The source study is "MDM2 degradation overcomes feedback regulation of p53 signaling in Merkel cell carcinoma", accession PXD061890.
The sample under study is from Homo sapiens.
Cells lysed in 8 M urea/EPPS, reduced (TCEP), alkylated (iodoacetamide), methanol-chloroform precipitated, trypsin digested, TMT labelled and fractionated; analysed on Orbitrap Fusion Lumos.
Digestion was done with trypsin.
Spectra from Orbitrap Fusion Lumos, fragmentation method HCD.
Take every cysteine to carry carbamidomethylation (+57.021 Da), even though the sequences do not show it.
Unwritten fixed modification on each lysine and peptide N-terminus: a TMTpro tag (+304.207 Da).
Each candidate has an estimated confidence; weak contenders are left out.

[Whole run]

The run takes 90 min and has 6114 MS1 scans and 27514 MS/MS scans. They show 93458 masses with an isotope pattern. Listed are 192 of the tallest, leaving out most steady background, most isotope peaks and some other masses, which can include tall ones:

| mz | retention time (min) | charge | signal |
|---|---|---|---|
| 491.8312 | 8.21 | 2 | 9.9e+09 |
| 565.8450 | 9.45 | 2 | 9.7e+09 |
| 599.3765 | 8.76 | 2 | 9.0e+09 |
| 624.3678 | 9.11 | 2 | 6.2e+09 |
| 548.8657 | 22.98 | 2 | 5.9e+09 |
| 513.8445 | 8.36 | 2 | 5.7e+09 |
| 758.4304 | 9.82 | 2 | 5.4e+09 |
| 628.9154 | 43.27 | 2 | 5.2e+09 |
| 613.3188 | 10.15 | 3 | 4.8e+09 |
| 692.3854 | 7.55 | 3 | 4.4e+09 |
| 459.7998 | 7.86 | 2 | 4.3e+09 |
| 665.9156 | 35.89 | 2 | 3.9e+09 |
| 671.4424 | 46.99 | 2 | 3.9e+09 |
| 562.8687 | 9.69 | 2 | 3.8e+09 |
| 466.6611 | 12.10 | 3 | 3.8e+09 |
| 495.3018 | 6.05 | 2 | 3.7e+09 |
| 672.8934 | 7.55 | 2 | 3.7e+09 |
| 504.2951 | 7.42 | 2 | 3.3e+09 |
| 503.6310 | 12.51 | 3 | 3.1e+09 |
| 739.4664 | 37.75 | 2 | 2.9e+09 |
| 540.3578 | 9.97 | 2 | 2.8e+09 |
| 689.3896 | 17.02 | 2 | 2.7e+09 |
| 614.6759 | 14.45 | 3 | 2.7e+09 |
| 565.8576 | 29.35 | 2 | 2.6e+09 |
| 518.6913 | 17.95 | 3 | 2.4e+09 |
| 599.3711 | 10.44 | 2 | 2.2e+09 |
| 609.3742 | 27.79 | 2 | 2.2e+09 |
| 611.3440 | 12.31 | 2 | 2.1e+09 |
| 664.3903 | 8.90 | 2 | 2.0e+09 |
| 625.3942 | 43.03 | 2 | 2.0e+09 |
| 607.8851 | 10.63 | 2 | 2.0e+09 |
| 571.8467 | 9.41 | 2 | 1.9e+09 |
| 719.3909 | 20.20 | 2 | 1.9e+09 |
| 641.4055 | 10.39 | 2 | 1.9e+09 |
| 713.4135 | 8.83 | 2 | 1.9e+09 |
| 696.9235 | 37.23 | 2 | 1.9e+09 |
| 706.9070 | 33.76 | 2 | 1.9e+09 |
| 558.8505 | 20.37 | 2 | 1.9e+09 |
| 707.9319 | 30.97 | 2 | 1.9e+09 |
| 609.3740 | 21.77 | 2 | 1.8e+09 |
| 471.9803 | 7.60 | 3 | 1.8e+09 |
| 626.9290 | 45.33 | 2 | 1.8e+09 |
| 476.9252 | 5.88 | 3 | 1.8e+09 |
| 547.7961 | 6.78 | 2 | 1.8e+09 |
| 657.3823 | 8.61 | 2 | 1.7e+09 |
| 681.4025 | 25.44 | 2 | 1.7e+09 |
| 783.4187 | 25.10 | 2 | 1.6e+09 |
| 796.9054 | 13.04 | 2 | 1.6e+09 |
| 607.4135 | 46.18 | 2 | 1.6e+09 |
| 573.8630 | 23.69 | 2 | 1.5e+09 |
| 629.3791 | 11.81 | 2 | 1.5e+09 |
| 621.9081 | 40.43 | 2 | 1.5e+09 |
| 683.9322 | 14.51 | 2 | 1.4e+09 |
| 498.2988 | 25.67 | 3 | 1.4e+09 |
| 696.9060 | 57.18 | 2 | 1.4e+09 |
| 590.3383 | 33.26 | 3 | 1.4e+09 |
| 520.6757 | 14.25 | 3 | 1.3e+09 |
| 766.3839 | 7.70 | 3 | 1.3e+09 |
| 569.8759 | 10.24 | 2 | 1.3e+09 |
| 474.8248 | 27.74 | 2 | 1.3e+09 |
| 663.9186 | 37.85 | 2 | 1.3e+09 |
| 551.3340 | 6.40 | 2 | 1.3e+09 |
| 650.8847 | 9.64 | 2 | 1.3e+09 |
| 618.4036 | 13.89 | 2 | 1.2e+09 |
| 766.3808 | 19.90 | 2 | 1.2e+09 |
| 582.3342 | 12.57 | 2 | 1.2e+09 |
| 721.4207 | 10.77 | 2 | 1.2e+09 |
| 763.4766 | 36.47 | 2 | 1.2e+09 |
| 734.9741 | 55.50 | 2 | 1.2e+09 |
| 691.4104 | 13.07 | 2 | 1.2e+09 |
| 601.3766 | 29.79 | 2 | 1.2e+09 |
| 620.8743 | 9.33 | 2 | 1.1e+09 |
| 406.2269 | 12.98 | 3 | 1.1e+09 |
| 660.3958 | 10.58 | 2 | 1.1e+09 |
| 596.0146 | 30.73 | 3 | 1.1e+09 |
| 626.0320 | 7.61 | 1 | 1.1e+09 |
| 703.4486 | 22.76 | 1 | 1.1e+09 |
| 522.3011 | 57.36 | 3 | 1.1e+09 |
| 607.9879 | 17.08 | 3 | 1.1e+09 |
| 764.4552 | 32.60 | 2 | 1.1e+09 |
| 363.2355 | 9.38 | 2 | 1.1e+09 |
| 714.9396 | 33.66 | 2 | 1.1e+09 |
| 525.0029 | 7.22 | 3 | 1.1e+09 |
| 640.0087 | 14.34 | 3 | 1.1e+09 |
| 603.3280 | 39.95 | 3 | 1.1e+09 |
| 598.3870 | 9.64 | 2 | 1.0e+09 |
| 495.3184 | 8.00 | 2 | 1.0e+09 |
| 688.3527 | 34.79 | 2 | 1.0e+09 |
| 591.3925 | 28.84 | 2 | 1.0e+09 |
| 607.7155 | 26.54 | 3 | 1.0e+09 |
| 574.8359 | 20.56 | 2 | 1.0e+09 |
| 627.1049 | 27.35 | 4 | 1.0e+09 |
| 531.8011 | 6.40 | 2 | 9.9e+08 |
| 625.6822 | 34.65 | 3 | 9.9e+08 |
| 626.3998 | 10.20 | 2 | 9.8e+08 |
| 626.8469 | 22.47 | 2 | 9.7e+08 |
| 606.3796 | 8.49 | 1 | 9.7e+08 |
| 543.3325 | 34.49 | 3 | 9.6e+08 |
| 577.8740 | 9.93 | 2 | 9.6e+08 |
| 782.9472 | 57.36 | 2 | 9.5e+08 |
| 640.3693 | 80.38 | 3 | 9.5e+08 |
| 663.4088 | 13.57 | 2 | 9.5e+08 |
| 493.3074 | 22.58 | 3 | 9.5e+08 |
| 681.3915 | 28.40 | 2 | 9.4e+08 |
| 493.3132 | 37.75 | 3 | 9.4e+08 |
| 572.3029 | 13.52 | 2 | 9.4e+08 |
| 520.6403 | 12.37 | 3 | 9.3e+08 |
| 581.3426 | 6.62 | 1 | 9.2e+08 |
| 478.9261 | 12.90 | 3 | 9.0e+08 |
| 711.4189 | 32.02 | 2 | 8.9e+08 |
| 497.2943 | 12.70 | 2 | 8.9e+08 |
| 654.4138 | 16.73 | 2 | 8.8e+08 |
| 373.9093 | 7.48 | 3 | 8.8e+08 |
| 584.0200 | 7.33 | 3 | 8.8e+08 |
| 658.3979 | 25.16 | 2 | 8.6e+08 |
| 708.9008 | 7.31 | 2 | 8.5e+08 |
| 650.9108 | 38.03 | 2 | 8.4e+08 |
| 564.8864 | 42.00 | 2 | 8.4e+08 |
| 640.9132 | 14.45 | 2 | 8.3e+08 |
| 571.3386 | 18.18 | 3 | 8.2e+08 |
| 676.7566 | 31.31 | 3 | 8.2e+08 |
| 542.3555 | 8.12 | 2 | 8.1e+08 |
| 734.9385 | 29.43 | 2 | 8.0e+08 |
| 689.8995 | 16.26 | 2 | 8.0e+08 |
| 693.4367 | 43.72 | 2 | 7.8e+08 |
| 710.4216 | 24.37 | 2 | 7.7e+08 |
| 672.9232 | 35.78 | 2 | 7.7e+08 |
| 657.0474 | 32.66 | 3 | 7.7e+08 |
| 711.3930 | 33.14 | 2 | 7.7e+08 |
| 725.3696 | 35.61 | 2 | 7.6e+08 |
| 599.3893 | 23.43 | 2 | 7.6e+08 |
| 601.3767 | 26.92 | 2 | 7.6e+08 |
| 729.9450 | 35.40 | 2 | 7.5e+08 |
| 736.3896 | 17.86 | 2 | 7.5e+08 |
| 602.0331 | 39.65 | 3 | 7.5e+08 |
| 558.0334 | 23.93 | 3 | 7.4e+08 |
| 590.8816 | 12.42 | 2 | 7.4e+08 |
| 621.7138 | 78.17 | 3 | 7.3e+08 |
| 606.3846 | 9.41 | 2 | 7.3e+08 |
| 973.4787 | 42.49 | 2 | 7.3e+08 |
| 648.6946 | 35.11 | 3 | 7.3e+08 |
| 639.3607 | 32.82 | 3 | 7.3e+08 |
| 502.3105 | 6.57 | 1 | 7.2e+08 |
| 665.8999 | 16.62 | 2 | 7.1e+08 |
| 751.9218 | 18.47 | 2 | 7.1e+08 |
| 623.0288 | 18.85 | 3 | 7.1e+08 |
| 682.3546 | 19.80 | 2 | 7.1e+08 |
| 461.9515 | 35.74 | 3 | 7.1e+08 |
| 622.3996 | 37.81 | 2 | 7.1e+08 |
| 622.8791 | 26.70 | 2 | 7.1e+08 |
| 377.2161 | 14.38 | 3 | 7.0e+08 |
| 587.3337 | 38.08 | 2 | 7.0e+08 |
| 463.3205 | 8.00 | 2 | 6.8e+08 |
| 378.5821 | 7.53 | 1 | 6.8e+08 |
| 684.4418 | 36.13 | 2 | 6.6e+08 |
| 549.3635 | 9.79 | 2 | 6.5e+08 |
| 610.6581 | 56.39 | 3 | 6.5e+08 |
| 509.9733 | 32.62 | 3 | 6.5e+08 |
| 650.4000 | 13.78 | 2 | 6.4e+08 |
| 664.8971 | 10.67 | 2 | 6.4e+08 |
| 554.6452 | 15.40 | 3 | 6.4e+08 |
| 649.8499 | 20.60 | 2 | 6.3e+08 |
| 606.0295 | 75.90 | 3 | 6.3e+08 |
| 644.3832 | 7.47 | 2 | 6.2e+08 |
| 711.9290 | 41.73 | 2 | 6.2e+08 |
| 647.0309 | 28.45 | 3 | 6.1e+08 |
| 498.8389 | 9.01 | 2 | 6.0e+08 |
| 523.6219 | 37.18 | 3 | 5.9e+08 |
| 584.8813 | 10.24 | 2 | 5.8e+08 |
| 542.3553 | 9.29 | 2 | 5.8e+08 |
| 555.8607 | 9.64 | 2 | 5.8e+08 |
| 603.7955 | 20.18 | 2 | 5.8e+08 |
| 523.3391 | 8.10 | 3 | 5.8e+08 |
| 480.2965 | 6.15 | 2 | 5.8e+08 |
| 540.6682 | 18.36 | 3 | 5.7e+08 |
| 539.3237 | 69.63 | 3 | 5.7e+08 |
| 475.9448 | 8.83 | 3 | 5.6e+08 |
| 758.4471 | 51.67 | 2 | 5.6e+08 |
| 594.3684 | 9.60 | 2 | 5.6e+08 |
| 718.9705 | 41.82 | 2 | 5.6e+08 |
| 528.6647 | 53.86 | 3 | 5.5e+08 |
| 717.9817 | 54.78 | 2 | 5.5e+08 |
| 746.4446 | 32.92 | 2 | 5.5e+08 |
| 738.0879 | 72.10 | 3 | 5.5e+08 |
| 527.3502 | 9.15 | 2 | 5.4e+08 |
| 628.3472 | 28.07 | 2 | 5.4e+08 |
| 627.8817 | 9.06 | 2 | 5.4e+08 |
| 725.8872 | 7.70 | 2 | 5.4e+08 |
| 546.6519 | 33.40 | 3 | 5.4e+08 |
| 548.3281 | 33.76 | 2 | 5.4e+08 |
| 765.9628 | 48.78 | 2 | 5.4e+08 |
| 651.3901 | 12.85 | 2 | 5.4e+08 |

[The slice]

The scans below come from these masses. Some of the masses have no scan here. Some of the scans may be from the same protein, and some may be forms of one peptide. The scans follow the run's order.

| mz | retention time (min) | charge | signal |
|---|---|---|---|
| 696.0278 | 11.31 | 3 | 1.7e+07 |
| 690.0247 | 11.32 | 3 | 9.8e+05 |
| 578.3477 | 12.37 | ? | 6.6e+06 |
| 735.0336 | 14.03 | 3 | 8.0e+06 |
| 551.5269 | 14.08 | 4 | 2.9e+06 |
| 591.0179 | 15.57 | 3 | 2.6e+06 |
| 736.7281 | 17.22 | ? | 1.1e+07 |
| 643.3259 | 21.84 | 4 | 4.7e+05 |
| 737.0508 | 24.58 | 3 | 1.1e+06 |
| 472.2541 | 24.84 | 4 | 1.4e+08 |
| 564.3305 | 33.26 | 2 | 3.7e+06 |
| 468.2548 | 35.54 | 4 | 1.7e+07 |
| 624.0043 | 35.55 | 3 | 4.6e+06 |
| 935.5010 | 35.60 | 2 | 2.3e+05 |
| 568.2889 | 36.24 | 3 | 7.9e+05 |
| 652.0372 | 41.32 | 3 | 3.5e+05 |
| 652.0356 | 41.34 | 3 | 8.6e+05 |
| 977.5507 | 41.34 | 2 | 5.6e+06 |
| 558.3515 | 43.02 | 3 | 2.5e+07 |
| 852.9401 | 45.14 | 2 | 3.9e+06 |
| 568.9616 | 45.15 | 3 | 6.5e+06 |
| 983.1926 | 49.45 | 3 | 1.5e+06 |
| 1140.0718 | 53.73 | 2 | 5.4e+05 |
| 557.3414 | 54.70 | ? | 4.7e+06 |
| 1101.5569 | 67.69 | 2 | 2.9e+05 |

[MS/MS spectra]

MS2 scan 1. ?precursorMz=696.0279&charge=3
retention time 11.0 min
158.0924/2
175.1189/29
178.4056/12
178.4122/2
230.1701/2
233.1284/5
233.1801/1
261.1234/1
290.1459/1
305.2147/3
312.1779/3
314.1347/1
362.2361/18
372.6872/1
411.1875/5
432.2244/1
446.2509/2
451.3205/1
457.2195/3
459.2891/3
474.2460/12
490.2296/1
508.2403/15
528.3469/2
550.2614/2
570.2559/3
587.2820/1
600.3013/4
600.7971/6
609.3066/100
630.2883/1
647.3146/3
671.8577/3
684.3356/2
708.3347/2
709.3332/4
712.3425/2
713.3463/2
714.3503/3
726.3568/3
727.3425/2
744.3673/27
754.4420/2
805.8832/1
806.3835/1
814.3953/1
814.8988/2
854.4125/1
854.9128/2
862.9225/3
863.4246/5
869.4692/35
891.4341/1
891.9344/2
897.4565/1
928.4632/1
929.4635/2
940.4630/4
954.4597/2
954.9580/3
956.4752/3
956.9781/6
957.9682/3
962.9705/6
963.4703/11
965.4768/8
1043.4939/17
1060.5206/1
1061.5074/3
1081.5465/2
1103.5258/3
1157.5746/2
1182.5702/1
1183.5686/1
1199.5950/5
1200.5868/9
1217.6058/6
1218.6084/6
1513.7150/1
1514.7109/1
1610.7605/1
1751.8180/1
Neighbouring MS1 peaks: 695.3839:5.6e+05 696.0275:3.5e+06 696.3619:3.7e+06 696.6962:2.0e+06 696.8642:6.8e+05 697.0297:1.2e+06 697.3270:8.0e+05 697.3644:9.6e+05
ID: GPPPTDPYGRPPPYDR (prob. 99%)
Source protein: Cleavage and polyadenylation specificity factor subunit 6 (CPSF6, Q16630)
Matched peaks: [(609.3066, "y10^2"), (869.4692, "b6"), (175.1189, "y1"), (744.3673, "y6"), (362.2361, "b1"), (508.2403, "int. PPPTD"), (474.2460, "int. PYGR"), (1200.5868, "y10-NH3"), (600.7971, "y10-NH3^2"), (1218.6084, "y10 iso1"), (956.9781, "b15^2 iso1"), (1217.6058, "y10"), (411.1875, "int. PPTD"), (233.1284, "int. PY-CO"), (863.4246, "y15^2 iso1"), (1199.5950, "y10-H2O"), (940.4630, "y8-NH3"), (600.3013, "y10-H2O^2"), (459.2891, "b2"), (671.8577, "b10^2"), (956.4752, "b15^2"), (1103.5258, "y9-NH3"), (647.3146, "y5"), (862.9225, "y15^2"), (726.3568, "y6-H2O"), (305.2147, "intact tag"), (570.2559, "int. PPPYD"), (708.3347, "y12-H2O^2"), (727.3425, "y6-NH3"), (854.9128, "y15-NH3^2 iso1"), (814.8988, "y14^2 iso1"), (754.4420, "b5"), (528.3469, "a3"), (550.2614, "y4"), (158.0924, "y1-NH3"), (372.6872, "y6^2"), (854.4125, "y15-NH3^2"), (261.1234, "int. PY"), (314.1347, "int. PTD"), (806.3835, "y14-NH3^2 iso1"), (1514.7109, "y13-NH3 iso1"), (630.2883, "y5-NH3"), (814.3953, "y14^2"), (290.1459, "y2"), (1513.7150, "y13-NH3"), (805.8832, "y14-NH3^2"), (1610.7605, "y14-NH3")]

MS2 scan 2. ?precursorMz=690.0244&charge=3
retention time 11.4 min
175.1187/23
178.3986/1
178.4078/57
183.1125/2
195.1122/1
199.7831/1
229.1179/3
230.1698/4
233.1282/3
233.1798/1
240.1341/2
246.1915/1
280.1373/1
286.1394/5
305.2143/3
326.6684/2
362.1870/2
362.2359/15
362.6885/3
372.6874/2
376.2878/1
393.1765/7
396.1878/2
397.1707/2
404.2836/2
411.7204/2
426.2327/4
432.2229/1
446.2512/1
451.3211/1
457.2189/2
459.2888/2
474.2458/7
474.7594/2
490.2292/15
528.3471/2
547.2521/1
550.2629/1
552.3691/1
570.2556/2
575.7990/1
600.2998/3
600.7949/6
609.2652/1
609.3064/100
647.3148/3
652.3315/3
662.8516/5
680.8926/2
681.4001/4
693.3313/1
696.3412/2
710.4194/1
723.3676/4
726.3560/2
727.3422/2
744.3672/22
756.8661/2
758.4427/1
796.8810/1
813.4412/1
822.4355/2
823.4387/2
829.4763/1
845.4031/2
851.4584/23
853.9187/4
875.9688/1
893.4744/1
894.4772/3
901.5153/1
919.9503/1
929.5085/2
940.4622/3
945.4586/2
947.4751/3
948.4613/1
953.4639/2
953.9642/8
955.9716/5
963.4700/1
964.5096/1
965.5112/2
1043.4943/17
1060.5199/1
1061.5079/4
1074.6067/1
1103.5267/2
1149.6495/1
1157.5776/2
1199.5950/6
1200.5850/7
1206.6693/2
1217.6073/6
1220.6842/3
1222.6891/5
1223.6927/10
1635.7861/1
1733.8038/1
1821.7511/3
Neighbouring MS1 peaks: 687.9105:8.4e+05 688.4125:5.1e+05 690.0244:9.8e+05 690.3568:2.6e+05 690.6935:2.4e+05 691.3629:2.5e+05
Against scan 1, this peptide measures about 18.01 Da lighter. Recurring here: scan 1's b2, y1, y4, y5, y6, y6^2, y10 and y10^2. Shifted by that mass, divided by the ion's charge: that scan's b6 to 851.4584, b10^2 to 662.8516, b15^2 to 947.4751, y15^2 to 853.9187.
ID: GPPPT[Dehydrated]DPYGRPPPYDR (prob. 55%); else GPPPTD[Dehydrated]PYGRPPPYDR (prob. 35%)
The doubt is over which residue is modified.
Source protein: Cleavage and polyadenylation specificity factor subunit 6 (CPSF6, Q16630)
Matched peaks for the leading candidate: [(609.3064, "y10^2"), (851.4584, "b6"), (175.1187, "y1"), (744.3672, "y6"), (362.2359, "b1"), (490.2292, "int. PPPT[Dehydrated]D"), (393.1765, "int. PPT[Dehydrated]D"), (474.2458, "int. PYGR"), (1200.5850, "y10-NH3"), (600.7949, "y10-NH3^2"), (1217.6073, "y10"), (1199.5950, "y10-H2O"), (662.8516, "b10^2"), (853.9187, "y15^2"), (305.2143, "intact tag"), (940.4622, "y8-NH3"), (947.4751, "b15^2"), (600.2998, "y10-H2O^2"), (647.3148, "y5"), (1103.5267, "y9-NH3"), (459.2888, "b2"), (845.4031, "y15-NH3^2"), (372.6874, "y6^2"), (727.3422, "y6-NH3"), (726.3560, "y6-H2O"), (528.3471, "a3"), (570.2556, "int. PPPYD"), (756.8661, "y13^2"), (796.8810, "y14-NH3^2"), (550.2629, "y4"), (195.1122, "int. PP")]

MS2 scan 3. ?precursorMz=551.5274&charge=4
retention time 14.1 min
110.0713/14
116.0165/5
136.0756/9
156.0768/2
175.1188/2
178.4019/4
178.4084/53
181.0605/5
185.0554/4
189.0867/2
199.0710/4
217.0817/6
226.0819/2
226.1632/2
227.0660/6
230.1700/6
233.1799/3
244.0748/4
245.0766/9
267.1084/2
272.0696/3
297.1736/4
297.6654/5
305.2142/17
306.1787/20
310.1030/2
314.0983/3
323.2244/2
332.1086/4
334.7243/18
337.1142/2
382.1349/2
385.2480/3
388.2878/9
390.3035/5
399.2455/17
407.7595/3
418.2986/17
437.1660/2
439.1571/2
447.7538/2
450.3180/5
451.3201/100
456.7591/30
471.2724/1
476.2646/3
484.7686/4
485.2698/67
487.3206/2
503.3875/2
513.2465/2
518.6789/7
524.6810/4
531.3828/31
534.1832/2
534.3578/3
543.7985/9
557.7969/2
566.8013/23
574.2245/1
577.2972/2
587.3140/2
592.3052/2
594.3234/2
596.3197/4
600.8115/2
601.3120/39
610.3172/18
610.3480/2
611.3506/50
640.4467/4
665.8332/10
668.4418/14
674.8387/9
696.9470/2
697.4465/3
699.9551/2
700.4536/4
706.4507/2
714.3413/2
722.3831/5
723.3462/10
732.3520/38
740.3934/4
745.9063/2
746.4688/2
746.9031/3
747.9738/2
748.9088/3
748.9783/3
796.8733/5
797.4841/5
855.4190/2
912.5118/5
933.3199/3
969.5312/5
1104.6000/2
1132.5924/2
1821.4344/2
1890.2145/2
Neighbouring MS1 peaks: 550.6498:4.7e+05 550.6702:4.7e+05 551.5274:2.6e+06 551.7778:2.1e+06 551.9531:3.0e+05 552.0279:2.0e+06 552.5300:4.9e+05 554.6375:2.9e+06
ID: IIHEDGYSEDECK (prob. 99%)
Source protein: Guanine nucleotide-binding protein G(i) subunit alpha-3 (GNAI3, P08754)
Matched peaks: [(451.3201, "y1"), (485.2698, "b6^2"), (611.3506, "y2"), (601.3120, "b8-H2O^2"), (732.3520, "b10^2"), (531.3828, "b2"), (456.7591, "b5^2"), (566.8013, "b7^2"), (306.1787, "y2^2"), (610.3172, "b8^2"), (334.7243, "b3^2"), (418.2986, "b1"), (399.2455, "b4^2"), (305.2142, "intact tag"), (110.0713, "immonium H"), (668.4418, "b3"), (723.3462, "b10-H2O^2"), (665.8332, "b9-H2O^2"), (674.8387, "b9^2"), (136.0756, "immonium Y"), (245.0766, "int. ED"), (217.0817, "int. SE"), (227.0660, "int. ED-H2O"), (297.6654, "y2-NH3^2"), (390.3035, "a1"), (797.4841, "b4"), (722.3831, "y3-H2O"), (912.5118, "b5"), (796.8733, "b11^2"), (969.5312, "b6"), (332.1086, "int. SED"), (740.3934, "y3"), (199.0710, "int. SE-H2O"), (640.4467, "a3"), (476.2646, "b6-H2O^2"), (314.0983, "int. SED-H2O"), (1104.6000, "a7"), (1132.5924, "b7"), (189.0867, "int. SE-CO"), (557.7969, "b7-H2O^2"), (594.3234, "y2-NH3"), (226.1632, "y1^2"), (382.1349, "int. HED"), (437.1660, "int. GYSE"), (855.4190, "y4"), (503.3875, "a2"), (439.1571, "int. HEDG"), (447.7538, "b5-H2O^2"), (267.1084, "int. HE")]

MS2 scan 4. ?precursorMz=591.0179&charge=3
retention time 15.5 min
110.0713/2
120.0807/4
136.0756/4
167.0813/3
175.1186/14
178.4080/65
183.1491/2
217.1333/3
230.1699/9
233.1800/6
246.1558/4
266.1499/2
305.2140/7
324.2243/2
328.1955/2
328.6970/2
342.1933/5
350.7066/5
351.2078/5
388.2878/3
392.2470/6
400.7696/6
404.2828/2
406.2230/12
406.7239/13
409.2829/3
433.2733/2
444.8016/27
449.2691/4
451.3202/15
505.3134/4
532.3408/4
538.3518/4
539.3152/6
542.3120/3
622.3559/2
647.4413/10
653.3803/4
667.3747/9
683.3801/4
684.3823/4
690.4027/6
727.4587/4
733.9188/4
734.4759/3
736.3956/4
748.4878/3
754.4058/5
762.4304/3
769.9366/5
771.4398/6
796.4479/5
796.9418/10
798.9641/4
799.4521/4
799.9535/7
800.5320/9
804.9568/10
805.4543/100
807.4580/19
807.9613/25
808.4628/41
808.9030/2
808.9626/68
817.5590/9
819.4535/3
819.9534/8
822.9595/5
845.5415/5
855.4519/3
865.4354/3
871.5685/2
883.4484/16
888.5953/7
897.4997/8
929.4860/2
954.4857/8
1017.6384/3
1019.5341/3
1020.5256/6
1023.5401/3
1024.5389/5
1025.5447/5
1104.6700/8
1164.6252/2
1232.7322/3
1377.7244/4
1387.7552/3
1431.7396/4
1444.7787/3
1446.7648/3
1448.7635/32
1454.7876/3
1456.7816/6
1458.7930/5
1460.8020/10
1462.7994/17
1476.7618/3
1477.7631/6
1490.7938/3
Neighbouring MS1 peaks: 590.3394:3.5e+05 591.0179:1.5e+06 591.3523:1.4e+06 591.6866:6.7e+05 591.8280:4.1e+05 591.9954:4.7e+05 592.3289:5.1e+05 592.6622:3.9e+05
ID: SFQSEAPLKR (prob. 99%)
Source protein: Centriolar coiled-coil protein of 110 kDa (CCP110, O43303)
Matched peaks: [(444.8016, "y5^2"), (883.4484, "b5"), (175.1186, "y1"), (667.3747, "b3"), (800.5320, "y4-NH3"), (817.5590, "y4"), (1104.6700, "y7"), (954.4857, "b6"), (888.5953, "y5"), (305.2140, "intact tag"), (690.4027, "y9^2"), (539.3152, "b2"), (392.2470, "b1"), (400.7696, "y4-NH3^2"), (754.4058, "b4"), (120.0807, "immonium F"), (736.3956, "b4-H2O"), (798.9641, "b9^2"), (1232.7322, "y8"), (855.4519, "a5"), (1017.6384, "y6"), (409.2829, "y4^2"), (865.4354, "b5-H2O"), (1164.6252, "b8"), (871.5685, "y5-NH3")]

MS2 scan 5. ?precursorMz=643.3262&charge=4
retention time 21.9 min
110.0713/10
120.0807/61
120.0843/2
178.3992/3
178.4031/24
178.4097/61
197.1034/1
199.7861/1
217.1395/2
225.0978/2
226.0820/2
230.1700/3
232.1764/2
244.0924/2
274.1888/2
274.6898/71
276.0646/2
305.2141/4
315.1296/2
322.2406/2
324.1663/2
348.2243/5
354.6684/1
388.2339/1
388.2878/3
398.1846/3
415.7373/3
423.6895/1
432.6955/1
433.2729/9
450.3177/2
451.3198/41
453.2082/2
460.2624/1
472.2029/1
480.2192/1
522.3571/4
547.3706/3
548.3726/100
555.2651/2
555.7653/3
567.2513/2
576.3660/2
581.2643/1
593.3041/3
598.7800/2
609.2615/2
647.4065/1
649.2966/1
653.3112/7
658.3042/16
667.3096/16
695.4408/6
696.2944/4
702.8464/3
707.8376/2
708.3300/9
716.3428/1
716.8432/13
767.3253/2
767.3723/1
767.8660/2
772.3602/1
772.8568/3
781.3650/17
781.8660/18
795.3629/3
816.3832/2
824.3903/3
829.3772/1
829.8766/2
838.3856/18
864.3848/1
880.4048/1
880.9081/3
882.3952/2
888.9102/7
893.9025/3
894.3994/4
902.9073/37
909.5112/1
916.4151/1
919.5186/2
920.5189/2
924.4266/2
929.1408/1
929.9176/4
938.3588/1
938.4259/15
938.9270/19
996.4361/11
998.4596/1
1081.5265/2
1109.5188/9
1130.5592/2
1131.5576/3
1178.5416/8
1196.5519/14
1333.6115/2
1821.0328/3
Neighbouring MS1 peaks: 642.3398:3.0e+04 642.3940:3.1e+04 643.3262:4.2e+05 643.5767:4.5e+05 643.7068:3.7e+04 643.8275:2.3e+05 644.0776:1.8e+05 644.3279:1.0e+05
ID: QCDSSNISHVENEAFPK (prob. 99%)
Source protein: Centriolar coiled-coil protein of 110 kDa (CCP110, O43303)
Matched peaks: [(548.3726, "y2"), (274.6898, "y2^2"), (120.0807, "immonium F"), (451.3198, "y1"), (902.9073, "b13^2"), (938.9270, "b14^2 iso1"), (781.8660, "b11^2 iso1"), (838.3856, "b12^2"), (781.3650, "b11^2"), (667.3096, "b9^2"), (658.3042, "b9-H2O^2"), (938.4259, "b14^2"), (1196.5519, "b8"), (716.8432, "b10^2"), (996.4361, "b6"), (110.0713, "immonium H"), (708.3300, "b3"), (1109.5188, "b7"), (433.2729, "b1"), (1178.5416, "b8-H2O"), (695.4408, "y3"), (348.2243, "y3^2"), (894.3994, "b13-NH3^2"), (929.9176, "b14-NH3^2"), (305.2141, "intact tag"), (772.8568, "b11-NH3^2"), (893.9025, "b13-H2O^2"), (795.3629, "b4"), (593.3041, "b2"), (882.3952, "b5"), (829.8766, "b12-NH3^2"), (324.1663, "int. SHV"), (453.2082, "int. SHVE"), (1081.5265, "a7"), (244.0924, "int. EN"), (707.8376, "b10-H2O^2"), (226.0820, "int. EN-H2O"), (276.0646, "int. CD"), (225.0978, "int. SH"), (315.1296, "int. NEA"), (1333.6115, "b9"), (829.3772, "b12-H2O^2"), (197.1034, "int. SH-CO"), (864.3848, "b5-H2O"), (480.2192, "int. HVEN"), (772.3602, "b11-H2O^2"), (767.3723, "a4"), (472.2029, "int. VENE")]

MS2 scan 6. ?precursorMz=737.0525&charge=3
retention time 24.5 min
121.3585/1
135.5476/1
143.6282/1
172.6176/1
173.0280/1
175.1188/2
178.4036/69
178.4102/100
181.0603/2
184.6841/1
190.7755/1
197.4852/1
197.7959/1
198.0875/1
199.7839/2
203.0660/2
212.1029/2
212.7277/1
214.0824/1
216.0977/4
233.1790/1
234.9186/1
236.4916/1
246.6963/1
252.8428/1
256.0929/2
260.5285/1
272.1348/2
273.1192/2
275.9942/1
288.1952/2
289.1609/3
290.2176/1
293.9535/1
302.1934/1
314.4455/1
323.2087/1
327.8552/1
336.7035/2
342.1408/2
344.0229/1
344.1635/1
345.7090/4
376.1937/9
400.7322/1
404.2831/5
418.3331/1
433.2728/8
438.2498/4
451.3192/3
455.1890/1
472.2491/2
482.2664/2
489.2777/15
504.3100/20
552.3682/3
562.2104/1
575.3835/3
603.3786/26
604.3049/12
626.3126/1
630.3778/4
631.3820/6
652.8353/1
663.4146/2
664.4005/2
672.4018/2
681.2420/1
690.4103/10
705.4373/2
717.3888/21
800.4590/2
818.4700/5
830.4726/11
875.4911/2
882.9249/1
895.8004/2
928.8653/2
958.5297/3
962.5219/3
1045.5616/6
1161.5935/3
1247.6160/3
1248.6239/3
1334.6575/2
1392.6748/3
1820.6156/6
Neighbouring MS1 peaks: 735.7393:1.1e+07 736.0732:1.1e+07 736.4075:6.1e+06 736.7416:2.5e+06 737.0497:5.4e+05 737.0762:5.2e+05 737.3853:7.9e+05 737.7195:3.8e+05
ID: none found

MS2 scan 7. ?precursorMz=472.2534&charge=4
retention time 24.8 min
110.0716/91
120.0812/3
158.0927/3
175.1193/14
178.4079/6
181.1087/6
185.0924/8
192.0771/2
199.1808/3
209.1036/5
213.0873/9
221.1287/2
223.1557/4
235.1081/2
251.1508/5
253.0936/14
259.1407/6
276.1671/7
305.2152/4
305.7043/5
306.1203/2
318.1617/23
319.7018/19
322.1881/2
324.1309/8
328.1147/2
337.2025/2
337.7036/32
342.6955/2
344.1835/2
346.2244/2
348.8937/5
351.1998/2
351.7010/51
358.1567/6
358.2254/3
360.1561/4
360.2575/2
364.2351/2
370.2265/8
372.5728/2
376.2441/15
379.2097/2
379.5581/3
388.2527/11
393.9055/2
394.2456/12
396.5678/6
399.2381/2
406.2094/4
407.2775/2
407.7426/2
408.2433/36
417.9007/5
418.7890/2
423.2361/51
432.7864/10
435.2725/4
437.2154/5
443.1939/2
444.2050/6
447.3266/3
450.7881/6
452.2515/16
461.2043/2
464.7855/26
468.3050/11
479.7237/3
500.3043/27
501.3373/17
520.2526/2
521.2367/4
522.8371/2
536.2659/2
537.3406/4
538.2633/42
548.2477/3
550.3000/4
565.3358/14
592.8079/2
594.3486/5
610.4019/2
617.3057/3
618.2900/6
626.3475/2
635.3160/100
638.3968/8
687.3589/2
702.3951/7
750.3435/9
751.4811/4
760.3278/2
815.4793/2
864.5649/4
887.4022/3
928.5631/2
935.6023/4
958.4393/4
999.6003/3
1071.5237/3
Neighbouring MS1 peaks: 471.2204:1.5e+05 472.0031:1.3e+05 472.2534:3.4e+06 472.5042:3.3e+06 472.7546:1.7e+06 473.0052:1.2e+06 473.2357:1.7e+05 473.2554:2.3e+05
ID: M[Oxidation]IHLLAHDPDFTR (prob. 99%)
Source protein: Sister chromatid cohesion protein PDS5 homolog A (PDS5A, Q29RF7)
Matched peaks: [(635.3160, "y5"), (110.0716, "immonium H"), (423.2361, "y3"), (351.7010, "b3^2"), (538.2633, "y4"), (408.2433, "b4^2"), (500.3043, "b6^2"), (464.7855, "b5^2"), (318.1617, "y5^2"), (501.3373, "b2-CH4SO"), (452.2515, "b1"), (175.1193, "y1"), (253.0936, "int. HD"), (565.3358, "b2"), (750.3435, "y6"), (213.0873, "int. DP"), (638.3968, "b3-CH4SO"), (324.1309, "int. AHD"), (185.0924, "int. DP-CO"), (702.3951, "b3"), (276.1671, "y2"), (444.2050, "y7^2"), (618.2900, "y5-NH3"), (181.1087, "int. AH-CO"), (259.1407, "y2-NH3"), (417.9007, "b8^3"), (437.2154, "int. LAHD"), (251.1508, "int. IH"), (209.1036, "int. AH"), (305.2152, "intact tag"), (864.5649, "b5-CH4SO"), (935.6023, "b6-CH4SO"), (537.3406, "a2"), (958.4393, "y8"), (360.1561, "int. PDF"), (223.1557, "int. IH-CO"), (435.2725, "int. HLLA"), (406.2094, "y3-NH3"), (751.4811, "b4-CH4SO"), (521.2367, "y4-NH3"), (379.5581, "b7^3"), (158.0927, "y1-NH3"), (1071.5237, "y9"), (617.3057, "y5-H2O"), (120.0812, "immonium F"), (887.4022, "y7"), (999.6003, "b6"), (479.7237, "y8^2"), (342.6955, "b3-H2O^2"), (322.1881, "int. LAH"), (815.4793, "b4"), (928.5631, "b5"), (364.2351, "int. IHL"), (626.3475, "b8^2"), (328.1147, "int. DPD"), (399.2381, "b4-H2O^2"), (592.8079, "y10^2"), (536.2659, "y9^2"), (520.2526, "y4-H2O"), (461.2043, "int. PDFT")]

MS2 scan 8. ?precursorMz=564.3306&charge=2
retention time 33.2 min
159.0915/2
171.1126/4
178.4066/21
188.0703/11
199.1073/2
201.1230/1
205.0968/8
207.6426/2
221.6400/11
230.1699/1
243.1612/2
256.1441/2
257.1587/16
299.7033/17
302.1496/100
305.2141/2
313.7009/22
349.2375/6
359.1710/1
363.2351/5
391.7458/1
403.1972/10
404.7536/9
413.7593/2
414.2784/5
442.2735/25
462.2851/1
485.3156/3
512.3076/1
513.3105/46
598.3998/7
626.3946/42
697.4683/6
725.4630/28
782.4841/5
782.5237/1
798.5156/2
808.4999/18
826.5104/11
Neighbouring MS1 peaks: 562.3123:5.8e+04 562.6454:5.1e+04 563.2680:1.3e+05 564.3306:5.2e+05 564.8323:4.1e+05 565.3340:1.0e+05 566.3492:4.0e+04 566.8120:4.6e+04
ID: HALVTPW (prob. 99%)
Source protein: E3 ubiquitin-protein ligase listerin (LTN1, O94822)
Matched peaks: [(302.1496, "y2"), (513.3105, "b2"), (626.3946, "b3"), (725.4630, "b4"), (442.2735, "b1"), (808.4999, "b5-H2O"), (826.5104, "b5"), (403.1972, "y3"), (404.7536, "b5-H2O^2"), (205.0968, "y1"), (598.3998, "a3"), (697.4683, "a4"), (414.2784, "a1"), (363.2351, "b4^2"), (171.1126, "int. TP-CO"), (485.3156, "a2"), (199.1073, "int. TP"), (413.7593, "b5^2"), (305.2141, "intact tag"), (798.5156, "a5"), (159.0915, "immonium W"), (462.2851, "b6^2"), (201.1230, "int. VT")]

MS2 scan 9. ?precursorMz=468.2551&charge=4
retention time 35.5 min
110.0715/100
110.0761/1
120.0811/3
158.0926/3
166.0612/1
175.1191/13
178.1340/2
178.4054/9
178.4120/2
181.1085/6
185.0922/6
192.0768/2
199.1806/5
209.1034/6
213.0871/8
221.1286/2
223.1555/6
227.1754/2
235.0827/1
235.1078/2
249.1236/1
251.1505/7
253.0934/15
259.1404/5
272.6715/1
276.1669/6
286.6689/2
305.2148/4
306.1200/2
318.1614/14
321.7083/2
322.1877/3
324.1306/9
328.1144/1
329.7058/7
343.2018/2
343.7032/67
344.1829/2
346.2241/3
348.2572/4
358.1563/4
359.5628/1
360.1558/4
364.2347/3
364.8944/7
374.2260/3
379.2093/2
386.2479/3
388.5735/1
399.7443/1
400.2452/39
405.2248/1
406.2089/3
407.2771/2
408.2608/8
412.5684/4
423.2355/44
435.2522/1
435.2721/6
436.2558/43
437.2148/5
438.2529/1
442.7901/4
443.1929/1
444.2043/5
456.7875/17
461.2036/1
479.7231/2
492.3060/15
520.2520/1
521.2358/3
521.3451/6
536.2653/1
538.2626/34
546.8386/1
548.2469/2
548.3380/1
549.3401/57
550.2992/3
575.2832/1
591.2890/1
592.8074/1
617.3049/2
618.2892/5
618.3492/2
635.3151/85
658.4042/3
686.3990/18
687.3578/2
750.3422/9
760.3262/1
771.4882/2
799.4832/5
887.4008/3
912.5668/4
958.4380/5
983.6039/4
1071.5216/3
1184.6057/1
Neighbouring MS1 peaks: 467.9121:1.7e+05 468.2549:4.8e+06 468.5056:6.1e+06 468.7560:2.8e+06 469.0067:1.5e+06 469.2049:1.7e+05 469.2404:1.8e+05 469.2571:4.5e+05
Relative to scan 7, this peptide measures about 15.99 Da lighter. Shared peaks include scan 7's y6, y7, y7^2, y8, y8^2, y9, y9^2 and y10^2. Shifted by that mass, divided by the ion's charge: scan 7's b1 to 436.2558, b2 to 549.3401, b3 to 686.3990, b3^2 to 343.7032, b4 to 799.4832.
ID: MIHLLAHDPDFTR (prob. 99%)
Source protein: Sister chromatid cohesion protein PDS5 homolog A (PDS5A, Q29RF7)
Matched peaks: [(110.0715, "immonium H"), (635.3151, "y5"), (343.7032, "b3^2"), (549.3401, "b2"), (423.2355, "y3"), (436.2558, "b1"), (400.2452, "b4^2"), (538.2626, "y4"), (686.3990, "b3"), (456.7875, "b5^2"), (253.0934, "int. HD"), (492.3060, "b6^2"), (318.1614, "y5^2"), (175.1191, "y1"), (324.1306, "int. AHD"), (750.3422, "y6"), (213.0871, "int. DP"), (408.2608, "a1"), (251.1505, "int. IH"), (209.1034, "int. AH"), (521.3451, "a2"), (181.1085, "int. AH-CO"), (435.2721, "int. HLLA"), (185.0922, "int. DP-CO"), (276.1669, "y2"), (223.1555, "int. IH-CO"), (259.1404, "y2-NH3"), (444.2043, "y7^2"), (799.4832, "b4"), (618.2892, "y5-NH3"), (199.1806, "int. LL-CO"), (958.4380, "y8"), (437.2148, "int. LAHD"), (912.5668, "b5"), (305.2148, "intact tag"), (983.6039, "b6"), (360.1558, "int. PDF"), (412.5684, "b8^3"), (364.2347, "int. IHL"), (521.2358, "y4-NH3"), (406.2089, "y3-NH3"), (887.4008, "y7"), (322.1877, "int. LAH"), (158.0926, "y1-NH3"), (1071.5216, "y9"), (120.0811, "immonium F"), (374.2260, "b7^3"), (658.4042, "a3"), (617.3049, "y5-H2O"), (479.7231, "y8^2"), (618.3492, "b8^2"), (221.1286, "int. FT-CO"), (227.1754, "int. LL"), (771.4882, "a4"), (405.2248, "y3-H2O"), (328.1144, "int. DPD"), (461.2036, "int. PDFT"), (520.2520, "y4-H2O"), (536.2653, "y9^2"), (249.1236, "int. FT"), (1184.6057, "y10"), (592.8074, "y10^2")]

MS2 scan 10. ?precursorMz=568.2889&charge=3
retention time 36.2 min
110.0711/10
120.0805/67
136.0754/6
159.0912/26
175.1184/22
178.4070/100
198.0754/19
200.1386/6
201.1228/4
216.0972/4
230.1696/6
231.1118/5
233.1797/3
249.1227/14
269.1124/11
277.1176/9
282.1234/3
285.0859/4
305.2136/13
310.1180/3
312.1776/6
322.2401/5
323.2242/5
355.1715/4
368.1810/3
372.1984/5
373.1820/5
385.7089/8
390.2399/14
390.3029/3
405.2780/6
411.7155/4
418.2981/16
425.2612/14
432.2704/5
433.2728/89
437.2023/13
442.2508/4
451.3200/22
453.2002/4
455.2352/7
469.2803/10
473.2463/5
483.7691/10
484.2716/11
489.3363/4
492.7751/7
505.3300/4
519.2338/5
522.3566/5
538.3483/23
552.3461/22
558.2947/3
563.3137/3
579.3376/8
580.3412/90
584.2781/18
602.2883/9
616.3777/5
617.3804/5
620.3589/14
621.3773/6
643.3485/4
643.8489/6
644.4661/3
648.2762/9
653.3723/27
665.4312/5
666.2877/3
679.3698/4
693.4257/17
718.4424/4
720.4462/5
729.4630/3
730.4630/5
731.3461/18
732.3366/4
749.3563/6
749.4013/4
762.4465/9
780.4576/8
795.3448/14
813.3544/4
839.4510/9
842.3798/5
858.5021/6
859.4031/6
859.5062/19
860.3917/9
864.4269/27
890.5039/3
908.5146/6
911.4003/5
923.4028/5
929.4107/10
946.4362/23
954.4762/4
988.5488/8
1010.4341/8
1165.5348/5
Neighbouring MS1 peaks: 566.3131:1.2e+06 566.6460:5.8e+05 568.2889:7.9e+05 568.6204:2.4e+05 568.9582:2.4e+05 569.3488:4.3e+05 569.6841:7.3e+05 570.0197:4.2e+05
ID: QFLSQFEM[Oxidation]QS[Dehydrated]R (prob. 85%); else anything else (prob. 15%)
Source protein: Cleavage and polyadenylation specificity factor subunit 6 (CPSF6, Q16630)
Matched peaks: [(580.3412, "b2"), (433.2728, "b1"), (120.0805, "immonium F"), (946.4362, "y8-CH4SO"), (552.3461, "a2"), (175.1184, "y1"), (584.2781, "y5-CH4SO"), (731.3461, "y6-CH4SO"), (693.4257, "b3"), (795.3448, "y6"), (305.2136, "intact tag"), (648.2762, "y5"), (762.4465, "b4-H2O"), (1010.4341, "y8"), (780.4576, "b4"), (455.2352, "y4-CH4SO"), (908.5146, "b5"), (405.2780, "a1"), (859.4031, "y7-CH4SO"), (519.2338, "y4"), (665.4312, "a3"), (372.1984, "y3"), (923.4028, "y7"), (453.2002, "y7-H2O^2"), (355.1715, "y3-NH3"), (563.3137, "b2-NH3"), (890.5039, "b5-H2O")]

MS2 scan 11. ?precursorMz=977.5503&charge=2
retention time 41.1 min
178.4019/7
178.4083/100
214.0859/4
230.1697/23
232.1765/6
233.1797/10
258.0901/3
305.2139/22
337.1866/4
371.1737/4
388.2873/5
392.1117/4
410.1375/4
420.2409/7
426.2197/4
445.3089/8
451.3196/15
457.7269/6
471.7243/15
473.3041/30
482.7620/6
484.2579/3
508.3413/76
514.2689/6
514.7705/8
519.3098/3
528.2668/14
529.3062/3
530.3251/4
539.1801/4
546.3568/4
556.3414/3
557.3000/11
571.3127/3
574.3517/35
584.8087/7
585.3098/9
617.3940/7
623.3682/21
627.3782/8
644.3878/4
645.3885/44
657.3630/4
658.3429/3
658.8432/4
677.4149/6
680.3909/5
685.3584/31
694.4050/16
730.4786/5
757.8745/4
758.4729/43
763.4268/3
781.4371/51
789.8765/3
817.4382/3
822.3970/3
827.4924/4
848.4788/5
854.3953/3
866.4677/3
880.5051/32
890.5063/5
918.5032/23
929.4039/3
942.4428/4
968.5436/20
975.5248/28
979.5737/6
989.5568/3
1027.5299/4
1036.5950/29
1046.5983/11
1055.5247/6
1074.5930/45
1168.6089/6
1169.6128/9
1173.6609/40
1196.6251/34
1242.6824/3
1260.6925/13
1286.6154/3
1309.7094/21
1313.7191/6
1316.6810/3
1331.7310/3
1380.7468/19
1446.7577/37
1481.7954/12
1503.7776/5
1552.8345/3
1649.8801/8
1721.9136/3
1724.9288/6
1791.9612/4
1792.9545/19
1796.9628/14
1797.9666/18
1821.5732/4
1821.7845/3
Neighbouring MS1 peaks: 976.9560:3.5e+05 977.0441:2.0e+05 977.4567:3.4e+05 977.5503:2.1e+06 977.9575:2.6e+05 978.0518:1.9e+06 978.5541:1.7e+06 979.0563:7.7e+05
ID: PATALCGVVSADGK (prob. 99%)
Source protein: Sister chromatid cohesion protein PDS5 homolog A (PDS5A, Q29RF7)
Matched peaks: [(508.3413, "y2"), (781.4371, "y5"), (1074.5930, "b8"), (645.3885, "b4"), (758.4729, "b5"), (1173.6609, "b9"), (1446.7577, "b12"), (574.3517, "b3"), (1196.6251, "y9"), (880.5051, "y6"), (473.3041, "b2"), (1036.5950, "y8"), (975.5248, "b7"), (918.5032, "b6"), (305.2139, "intact tag"), (623.3682, "y3"), (1309.7094, "y10"), (968.5436, "p-H2O^2"), (1380.7468, "y11"), (694.4050, "y4"), (451.3196, "y1"), (1260.6925, "b10"), (1481.7954, "y12"), (1046.5983, "a8"), (627.3782, "b4-H2O"), (445.3089, "a2"), (617.3940, "a4"), (979.5737, "y7"), (1313.7191, "b11-H2O"), (890.5063, "a6"), (730.4786, "a5"), (1503.7776, "b13"), (546.3568, "a3"), (1331.7310, "b11"), (1552.8345, "y13"), (556.3414, "b3-H2O"), (763.4268, "y5-H2O"), (1242.6824, "b10-H2O")]

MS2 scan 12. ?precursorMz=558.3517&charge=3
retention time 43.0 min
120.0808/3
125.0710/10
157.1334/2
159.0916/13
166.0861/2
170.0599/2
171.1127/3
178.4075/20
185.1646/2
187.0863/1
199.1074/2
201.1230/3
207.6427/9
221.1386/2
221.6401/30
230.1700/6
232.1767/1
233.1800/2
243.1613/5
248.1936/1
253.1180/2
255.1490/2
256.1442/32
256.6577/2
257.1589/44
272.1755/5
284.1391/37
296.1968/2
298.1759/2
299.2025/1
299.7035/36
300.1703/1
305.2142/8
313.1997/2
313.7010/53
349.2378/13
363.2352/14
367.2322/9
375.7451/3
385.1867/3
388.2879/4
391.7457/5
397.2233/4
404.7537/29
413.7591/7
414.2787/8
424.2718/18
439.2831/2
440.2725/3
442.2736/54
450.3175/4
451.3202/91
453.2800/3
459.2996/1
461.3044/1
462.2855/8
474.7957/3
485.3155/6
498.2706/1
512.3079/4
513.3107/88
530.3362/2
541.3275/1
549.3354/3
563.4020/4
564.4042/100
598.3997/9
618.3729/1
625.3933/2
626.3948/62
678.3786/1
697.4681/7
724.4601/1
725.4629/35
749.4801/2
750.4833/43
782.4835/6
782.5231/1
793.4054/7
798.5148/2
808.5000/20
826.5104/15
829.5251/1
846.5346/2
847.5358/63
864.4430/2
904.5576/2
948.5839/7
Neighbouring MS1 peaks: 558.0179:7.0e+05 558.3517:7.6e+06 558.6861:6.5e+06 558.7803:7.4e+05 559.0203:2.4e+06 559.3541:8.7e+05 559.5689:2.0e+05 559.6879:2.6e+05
Relative to scan 8, this peptide measures about 545.39 Da heavier. Recurring here: scan 8's b1, b2, b3, b4, b4^2, b5, b5^2 and b6^2. Shifted by that mass: scan 8's y1 to 750.4833 (y3 here), y2 to 847.5358 (y4 here), y3 to 948.5839 (y5 here).
ID: HALVTPWLK (prob. 99%)
Source protein: E3 ubiquitin-protein ligase listerin (LTN1, O94822)
Matched peaks: [(564.4042, "y2"), (451.3202, "y1"), (513.3107, "b2"), (847.5358, "y4"), (626.3948, "b3"), (442.2736, "b1"), (313.7010, "b3^2"), (257.1589, "b2^2"), (750.4833, "y3"), (284.1391, "int. PW"), (725.4629, "b4"), (256.1442, "int. PW-CO"), (221.6401, "b1^2"), (404.7537, "b5-H2O^2"), (808.5000, "b5-H2O"), (424.2718, "y4^2"), (826.5104, "b5"), (363.2352, "b4^2"), (159.0916, "immonium W"), (598.3997, "a3"), (367.2322, "y3-NH3^2"), (462.2855, "b6^2"), (305.2142, "intact tag"), (414.2787, "a1"), (413.7591, "b5^2"), (948.5839, "y5"), (697.4681, "a4"), (485.3155, "a2"), (272.1755, "int. WL-CO"), (397.2233, "int. PWL"), (171.1127, "int. TP-CO"), (474.7957, "y5^2"), (385.1867, "int. TPW"), (201.1230, "int. VT"), (453.2800, "b6-H2O^2"), (375.7451, "y3^2"), (199.1074, "int. TP"), (798.5148, "a5"), (298.1759, "int. VTP"), (300.1703, "int. WL"), (829.5251, "y4-H2O"), (498.2706, "int. TPWL")]

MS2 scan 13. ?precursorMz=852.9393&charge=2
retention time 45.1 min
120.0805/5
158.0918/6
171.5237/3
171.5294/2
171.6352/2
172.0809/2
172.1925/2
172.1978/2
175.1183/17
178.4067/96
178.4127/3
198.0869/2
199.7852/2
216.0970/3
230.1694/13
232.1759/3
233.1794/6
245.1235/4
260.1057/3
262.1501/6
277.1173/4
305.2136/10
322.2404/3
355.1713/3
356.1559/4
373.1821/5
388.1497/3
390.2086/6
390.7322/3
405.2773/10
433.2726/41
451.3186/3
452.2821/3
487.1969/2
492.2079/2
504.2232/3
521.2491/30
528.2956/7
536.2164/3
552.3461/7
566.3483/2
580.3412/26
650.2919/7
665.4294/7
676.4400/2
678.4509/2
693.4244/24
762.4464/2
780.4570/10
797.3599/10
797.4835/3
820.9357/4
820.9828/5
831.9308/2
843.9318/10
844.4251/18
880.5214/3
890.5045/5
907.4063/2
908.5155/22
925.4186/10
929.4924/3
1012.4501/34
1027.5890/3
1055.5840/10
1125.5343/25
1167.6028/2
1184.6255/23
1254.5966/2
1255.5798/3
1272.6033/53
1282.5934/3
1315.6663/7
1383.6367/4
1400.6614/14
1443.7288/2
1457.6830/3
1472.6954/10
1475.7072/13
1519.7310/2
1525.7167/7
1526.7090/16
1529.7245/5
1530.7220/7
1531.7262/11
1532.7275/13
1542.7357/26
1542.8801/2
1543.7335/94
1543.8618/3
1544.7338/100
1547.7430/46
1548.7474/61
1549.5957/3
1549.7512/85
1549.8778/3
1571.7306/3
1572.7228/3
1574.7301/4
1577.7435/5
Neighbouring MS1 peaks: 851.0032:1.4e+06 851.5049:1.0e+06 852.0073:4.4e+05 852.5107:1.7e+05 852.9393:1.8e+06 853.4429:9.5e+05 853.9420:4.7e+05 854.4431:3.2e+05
Against scan 10, this peptide measures about 2.02 Da heavier. Shared peaks include scan 10's b1, b2, b3, b4, b5 and y1. Shifted by that mass: scan 10's y4 to 521.2491, y5 to 650.2919, y6 to 797.3599, y7 to 925.4186, y8 to 1012.4501.
ID: QFLSQFEMQSR (prob. 99%)
Source protein: Cleavage and polyadenylation specificity factor subunit 6 (CPSF6, Q16630)
Matched peaks: [(1272.6033, "y10"), (433.2726, "b1"), (1012.4501, "y8"), (521.2491, "y4"), (580.3412, "b2"), (1125.5343, "y9"), (693.4244, "b3"), (1184.6255, "b7"), (908.5155, "b5"), (844.4251, "p-NH3^2"), (175.1183, "y1"), (925.4186, "y7"), (843.9318, "p-H2O^2"), (305.2136, "intact tag"), (405.2773, "a1"), (797.3599, "y6"), (1055.5840, "b6"), (780.4570, "b4"), (552.3461, "a2"), (1315.6663, "b8"), (665.4294, "a3"), (650.2919, "y5"), (262.1501, "y2"), (390.2086, "y3"), (158.0918, "y1-NH3"), (120.0805, "immonium F"), (890.5045, "b5-H2O"), (373.1821, "y3-NH3"), (245.1235, "y2-NH3"), (880.5214, "a5"), (1255.5798, "y10-NH3"), (504.2232, "y4-NH3"), (1027.5890, "a6"), (536.2164, "int. QFEM"), (492.2079, "int. SQFE"), (1254.5966, "y10-H2O"), (762.4464, "b4-H2O"), (1443.7288, "b9"), (1167.6028, "b7-NH3"), (907.4063, "y7-H2O")]

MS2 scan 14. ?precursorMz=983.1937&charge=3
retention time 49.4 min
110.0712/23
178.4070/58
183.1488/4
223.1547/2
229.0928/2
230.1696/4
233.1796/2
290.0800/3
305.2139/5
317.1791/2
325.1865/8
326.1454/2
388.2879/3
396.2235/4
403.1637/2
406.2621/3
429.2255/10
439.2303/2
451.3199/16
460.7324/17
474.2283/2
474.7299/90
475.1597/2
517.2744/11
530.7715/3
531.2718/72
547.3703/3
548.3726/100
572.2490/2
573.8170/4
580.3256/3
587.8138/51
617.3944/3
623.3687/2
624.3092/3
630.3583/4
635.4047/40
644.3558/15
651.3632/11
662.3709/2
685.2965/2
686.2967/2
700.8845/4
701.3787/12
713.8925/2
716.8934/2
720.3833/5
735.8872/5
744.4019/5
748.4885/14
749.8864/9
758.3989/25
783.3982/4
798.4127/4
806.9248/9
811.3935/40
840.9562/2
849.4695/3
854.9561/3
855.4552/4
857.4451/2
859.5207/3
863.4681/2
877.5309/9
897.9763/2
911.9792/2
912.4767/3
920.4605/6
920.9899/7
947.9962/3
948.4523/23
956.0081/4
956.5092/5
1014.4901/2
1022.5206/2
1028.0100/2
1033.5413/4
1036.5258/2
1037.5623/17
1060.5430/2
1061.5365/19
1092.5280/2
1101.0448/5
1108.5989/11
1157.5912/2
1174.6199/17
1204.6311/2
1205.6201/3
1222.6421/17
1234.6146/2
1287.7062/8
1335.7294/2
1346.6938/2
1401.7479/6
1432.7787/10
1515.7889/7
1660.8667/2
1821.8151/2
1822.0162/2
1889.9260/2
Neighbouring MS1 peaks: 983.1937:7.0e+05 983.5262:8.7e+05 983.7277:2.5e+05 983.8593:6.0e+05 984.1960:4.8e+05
ID: TSSACHILINNPINACELSPK (prob. 99%)
Source protein: Centriolar coiled-coil protein of 110 kDa (CCP110, O43303)
Matched peaks: [(548.3726, "y2"), (474.7299, "b6^2"), (531.2718, "b7^2"), (587.8138, "b8^2"), (635.4047, "y3"), (811.3935, "b5"), (758.3989, "b11^2"), (948.4523, "b6"), (110.0712, "immonium H"), (1061.5365, "b7"), (1174.6199, "b8"), (1222.6421, "y8"), (1037.5623, "y6"), (451.3199, "y1"), (644.3558, "b9^2"), (748.4885, "y4"), (701.3787, "b10^2"), (1108.5989, "y7"), (651.3632, "b4"), (1432.7787, "y10"), (806.9248, "b12^2"), (749.8864, "b11-NH3^2"), (877.5309, "y5"), (325.1865, "int. NPI"), (1287.7062, "b9"), (1515.7889, "b11"), (1401.7479, "b10"), (920.4605, "a6"), (956.5092, "b15^2 iso1"), (305.2139, "intact tag"), (798.4127, "b12-NH3^2"), (855.4552, "b13-NH3^2 iso1"), (1033.5413, "a7"), (783.3982, "a5"), (396.2235, "int. PINA"), (956.0081, "b15^2"), (859.5207, "y5-H2O"), (406.2621, "b1"), (290.0800, "int. CE"), (912.4767, "b14-NH3^2 iso1"), (854.9561, "b13-NH3^2"), (617.3944, "y3-H2O"), (580.3256, "b3"), (1205.6201, "y8-NH3"), (863.4681, "b13^2"), (475.1597, "int. NACE"), (716.8934, "y10^2"), (1660.8667, "y12"), (685.2965, "int. PINACE"), (403.1637, "int. CEL"), (911.9792, "b14-NH3^2"), (1204.6311, "y8-H2O"), (439.2303, "int. INNP"), (1335.7294, "y9"), (326.1454, "int. NNP"), (623.3687, "a4"), (229.0928, "int. NN")]

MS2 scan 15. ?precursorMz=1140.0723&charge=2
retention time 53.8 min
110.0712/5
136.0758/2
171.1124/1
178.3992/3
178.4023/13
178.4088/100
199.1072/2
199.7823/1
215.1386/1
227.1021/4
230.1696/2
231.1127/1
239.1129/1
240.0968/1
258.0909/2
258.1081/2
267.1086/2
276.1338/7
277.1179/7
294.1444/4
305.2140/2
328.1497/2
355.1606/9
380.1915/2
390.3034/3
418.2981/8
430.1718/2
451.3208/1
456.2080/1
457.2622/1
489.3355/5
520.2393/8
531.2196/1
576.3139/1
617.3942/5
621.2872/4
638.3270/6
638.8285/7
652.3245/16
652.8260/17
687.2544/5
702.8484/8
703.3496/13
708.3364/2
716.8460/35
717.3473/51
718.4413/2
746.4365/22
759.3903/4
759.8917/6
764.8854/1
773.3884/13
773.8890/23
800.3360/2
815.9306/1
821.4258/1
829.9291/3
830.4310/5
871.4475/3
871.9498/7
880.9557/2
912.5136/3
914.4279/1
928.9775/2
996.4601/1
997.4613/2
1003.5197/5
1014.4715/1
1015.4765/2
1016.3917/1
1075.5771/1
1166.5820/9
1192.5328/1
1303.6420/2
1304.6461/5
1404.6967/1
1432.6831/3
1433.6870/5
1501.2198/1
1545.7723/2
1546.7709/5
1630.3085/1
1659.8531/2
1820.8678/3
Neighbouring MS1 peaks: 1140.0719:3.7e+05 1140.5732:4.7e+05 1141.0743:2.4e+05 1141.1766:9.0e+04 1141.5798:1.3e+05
ID: LAQEPCYHEIITPEQF (prob. 99%)
Source protein: Sister chromatid cohesion protein PDS5 homolog A (PDS5A, Q29RF7)
Matched peaks: [(717.3473, "y6-NH3"), (716.8460, "b9^2"), (773.8890, "b10^2 iso1"), (746.4365, "b4"), (652.8260, "b8^2 iso1"), (652.3245, "b8^2"), (773.3884, "b10^2"), (355.1606, "int. QEP"), (1166.5820, "b7"), (418.2981, "b1"), (520.2393, "y4"), (277.1179, "y2-NH3"), (276.1338, "y2-H2O"), (617.3942, "b3"), (110.0712, "immonium H"), (830.4310, "y7-NH3"), (1433.6870, "b9 iso1"), (687.2544, "int. PCYHE"), (1003.5197, "b6"), (489.3355, "b2"), (227.1021, "int. EP"), (294.1444, "y2"), (621.2872, "y5"), (829.9291, "b11^2"), (1432.6831, "b9"), (390.3034, "a1"), (871.4475, "b12-H2O^2"), (199.1072, "int. TP"), (1303.6420, "b8"), (380.1915, "int. HEI"), (136.0758, "immonium Y"), (1545.7723, "b10"), (430.1718, "int. YHE"), (305.2140, "intact tag"), (258.0909, "int. PC"), (718.4413, "a4"), (800.3360, "int. PCYHEI"), (928.9775, "b13^2"), (258.1081, "int. QE"), (708.3364, "b9-NH3^2"), (267.1086, "int. HE"), (328.1497, "int. TPE"), (171.1124, "int. TP-CO"), (456.2080, "int. TPEQ"), (457.2622, "int. EIIT"), (215.1386, "int. IT"), (240.0968, "int. QE-H2O"), (1404.6967, "a9"), (239.1129, "int. HE-CO")]

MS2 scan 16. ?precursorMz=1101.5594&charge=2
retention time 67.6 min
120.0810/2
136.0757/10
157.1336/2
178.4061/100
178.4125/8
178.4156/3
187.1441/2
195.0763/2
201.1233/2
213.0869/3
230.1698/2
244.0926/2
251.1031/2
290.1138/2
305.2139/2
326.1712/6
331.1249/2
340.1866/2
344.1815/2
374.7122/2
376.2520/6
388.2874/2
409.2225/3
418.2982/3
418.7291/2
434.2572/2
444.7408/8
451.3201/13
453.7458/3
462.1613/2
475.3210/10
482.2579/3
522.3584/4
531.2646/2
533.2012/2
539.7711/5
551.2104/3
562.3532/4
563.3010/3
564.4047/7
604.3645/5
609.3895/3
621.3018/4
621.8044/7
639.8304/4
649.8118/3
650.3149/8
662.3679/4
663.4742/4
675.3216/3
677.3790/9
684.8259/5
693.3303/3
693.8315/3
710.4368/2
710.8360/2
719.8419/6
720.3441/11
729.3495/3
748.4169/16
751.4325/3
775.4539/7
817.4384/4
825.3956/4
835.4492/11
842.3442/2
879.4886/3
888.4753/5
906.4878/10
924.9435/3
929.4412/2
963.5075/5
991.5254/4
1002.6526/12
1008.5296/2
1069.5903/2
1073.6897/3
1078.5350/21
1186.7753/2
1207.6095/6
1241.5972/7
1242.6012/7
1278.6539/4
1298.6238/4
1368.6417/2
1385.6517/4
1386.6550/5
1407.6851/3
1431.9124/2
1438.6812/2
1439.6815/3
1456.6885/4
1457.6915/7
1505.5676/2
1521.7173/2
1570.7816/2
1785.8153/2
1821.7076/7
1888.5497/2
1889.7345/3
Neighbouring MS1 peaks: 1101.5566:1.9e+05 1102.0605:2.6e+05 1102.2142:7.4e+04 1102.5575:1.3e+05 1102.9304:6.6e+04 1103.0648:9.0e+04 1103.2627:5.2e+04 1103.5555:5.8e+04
ID: AVSDASAGDYGSAIETLVTA (prob. 99%)
Source protein: Cleavage and polyadenylation specificity factor subunit 6 (CPSF6, Q16630)
Matched peaks: [(1078.5350, "b9"), (748.4169, "b5"), (835.4492, "b6"), (475.3210, "b2"), (906.4878, "b7"), (136.0757, "immonium Y"), (677.3790, "b4"), (1242.6012, "b10 iso1"), (1457.6915, "b13 iso1"), (1241.5972, "b10"), (326.1712, "int. IET-H2O"), (376.2520, "b1"), (963.5075, "b8"), (1386.6550, "b12 iso1"), (888.4753, "b7-H2O"), (562.3532, "b3"), (1456.6885, "b13"), (817.4384, "b6-H2O"), (1385.6517, "b12"), (1298.6238, "b11"), (1439.6815, "b13-H2O iso1"), (344.1815, "int. IET"), (244.0926, "int. AGD"), (331.1249, "int. SAGD"), (1438.6812, "b13-H2O"), (305.2139, "intact tag")]

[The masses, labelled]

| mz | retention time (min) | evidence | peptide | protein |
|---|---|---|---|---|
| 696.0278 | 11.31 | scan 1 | GPPPTDPYGRPPPYDR | CPSF6 |
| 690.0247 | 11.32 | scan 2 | GPPPT[Dehydrated]DPYGRPPPYDR (site uncertain) | CPSF6 |
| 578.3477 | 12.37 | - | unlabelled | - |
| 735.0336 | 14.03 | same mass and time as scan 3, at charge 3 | IIHEDGYSEDECK | GNAI3 |
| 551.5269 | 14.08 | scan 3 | IIHEDGYSEDECK | GNAI3 |
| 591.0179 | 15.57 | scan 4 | SFQSEAPLKR | CCP110 |
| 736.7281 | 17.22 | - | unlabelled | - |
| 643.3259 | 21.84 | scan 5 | QCDSSNISHVENEAFPK | CCP110 |
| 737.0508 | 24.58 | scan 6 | unlabelled | - |
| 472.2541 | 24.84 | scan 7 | M[Oxidation]IHLLAHDPDFTR | PDS5A |
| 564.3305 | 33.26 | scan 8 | HALVTPW | LTN1 |
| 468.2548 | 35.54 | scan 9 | MIHLLAHDPDFTR | PDS5A |
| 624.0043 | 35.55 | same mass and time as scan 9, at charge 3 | MIHLLAHDPDFTR | PDS5A |
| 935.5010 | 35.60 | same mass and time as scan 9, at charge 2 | MIHLLAHDPDFTR | PDS5A |
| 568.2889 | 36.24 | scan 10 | QFLSQFEM[Oxidation]QS[Dehydrated]R | CPSF6 |
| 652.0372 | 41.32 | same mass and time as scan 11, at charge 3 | PATALCGVVSADGK | PDS5A |
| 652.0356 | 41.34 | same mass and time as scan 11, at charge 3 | PATALCGVVSADGK | PDS5A |
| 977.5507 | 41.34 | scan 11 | PATALCGVVSADGK | PDS5A |
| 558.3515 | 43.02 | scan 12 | HALVTPWLK | LTN1 |
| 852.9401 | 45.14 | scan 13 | QFLSQFEMQSR | CPSF6 |
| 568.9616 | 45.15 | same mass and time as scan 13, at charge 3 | QFLSQFEMQSR | CPSF6 |
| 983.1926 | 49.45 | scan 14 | TSSACHILINNPINACELSPK | CCP110 |
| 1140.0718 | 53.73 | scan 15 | LAQEPCYHEIITPEQF | PDS5A |
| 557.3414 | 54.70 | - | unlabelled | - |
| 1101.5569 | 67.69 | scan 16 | AVSDASAGDYGSAIETLVTA | CPSF6 |

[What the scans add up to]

- Scans 1, 2, 10, 13 and 16: 3 peptides of Cleavage and polyadenylation specificity factor subunit 6 (CPSF6, Q16630). These scans cover residues 162-172, 377-392 and 432-451 of its 551 residues.
- Scans 4, 5 and 14: 3 peptides of Centriolar coiled-coil protein of 110 kDa (CCP110, O43303). These scans cover residues 173-189, 382-402 and 836-845 of its 1012 residues.
- Scans 7, 9, 11 and 15: 3 peptides of Sister chromatid cohesion protein PDS5 homolog A (PDS5A, Q29RF7). These scans cover residues 9-22, 899-914 and 1005-1017 of its 1337 residues.
- Scans 8 and 12: 2 peptides of E3 ubiquitin-protein ligase listerin (LTN1, O94822). These scans cover residues 729-737 of its 1766 residues.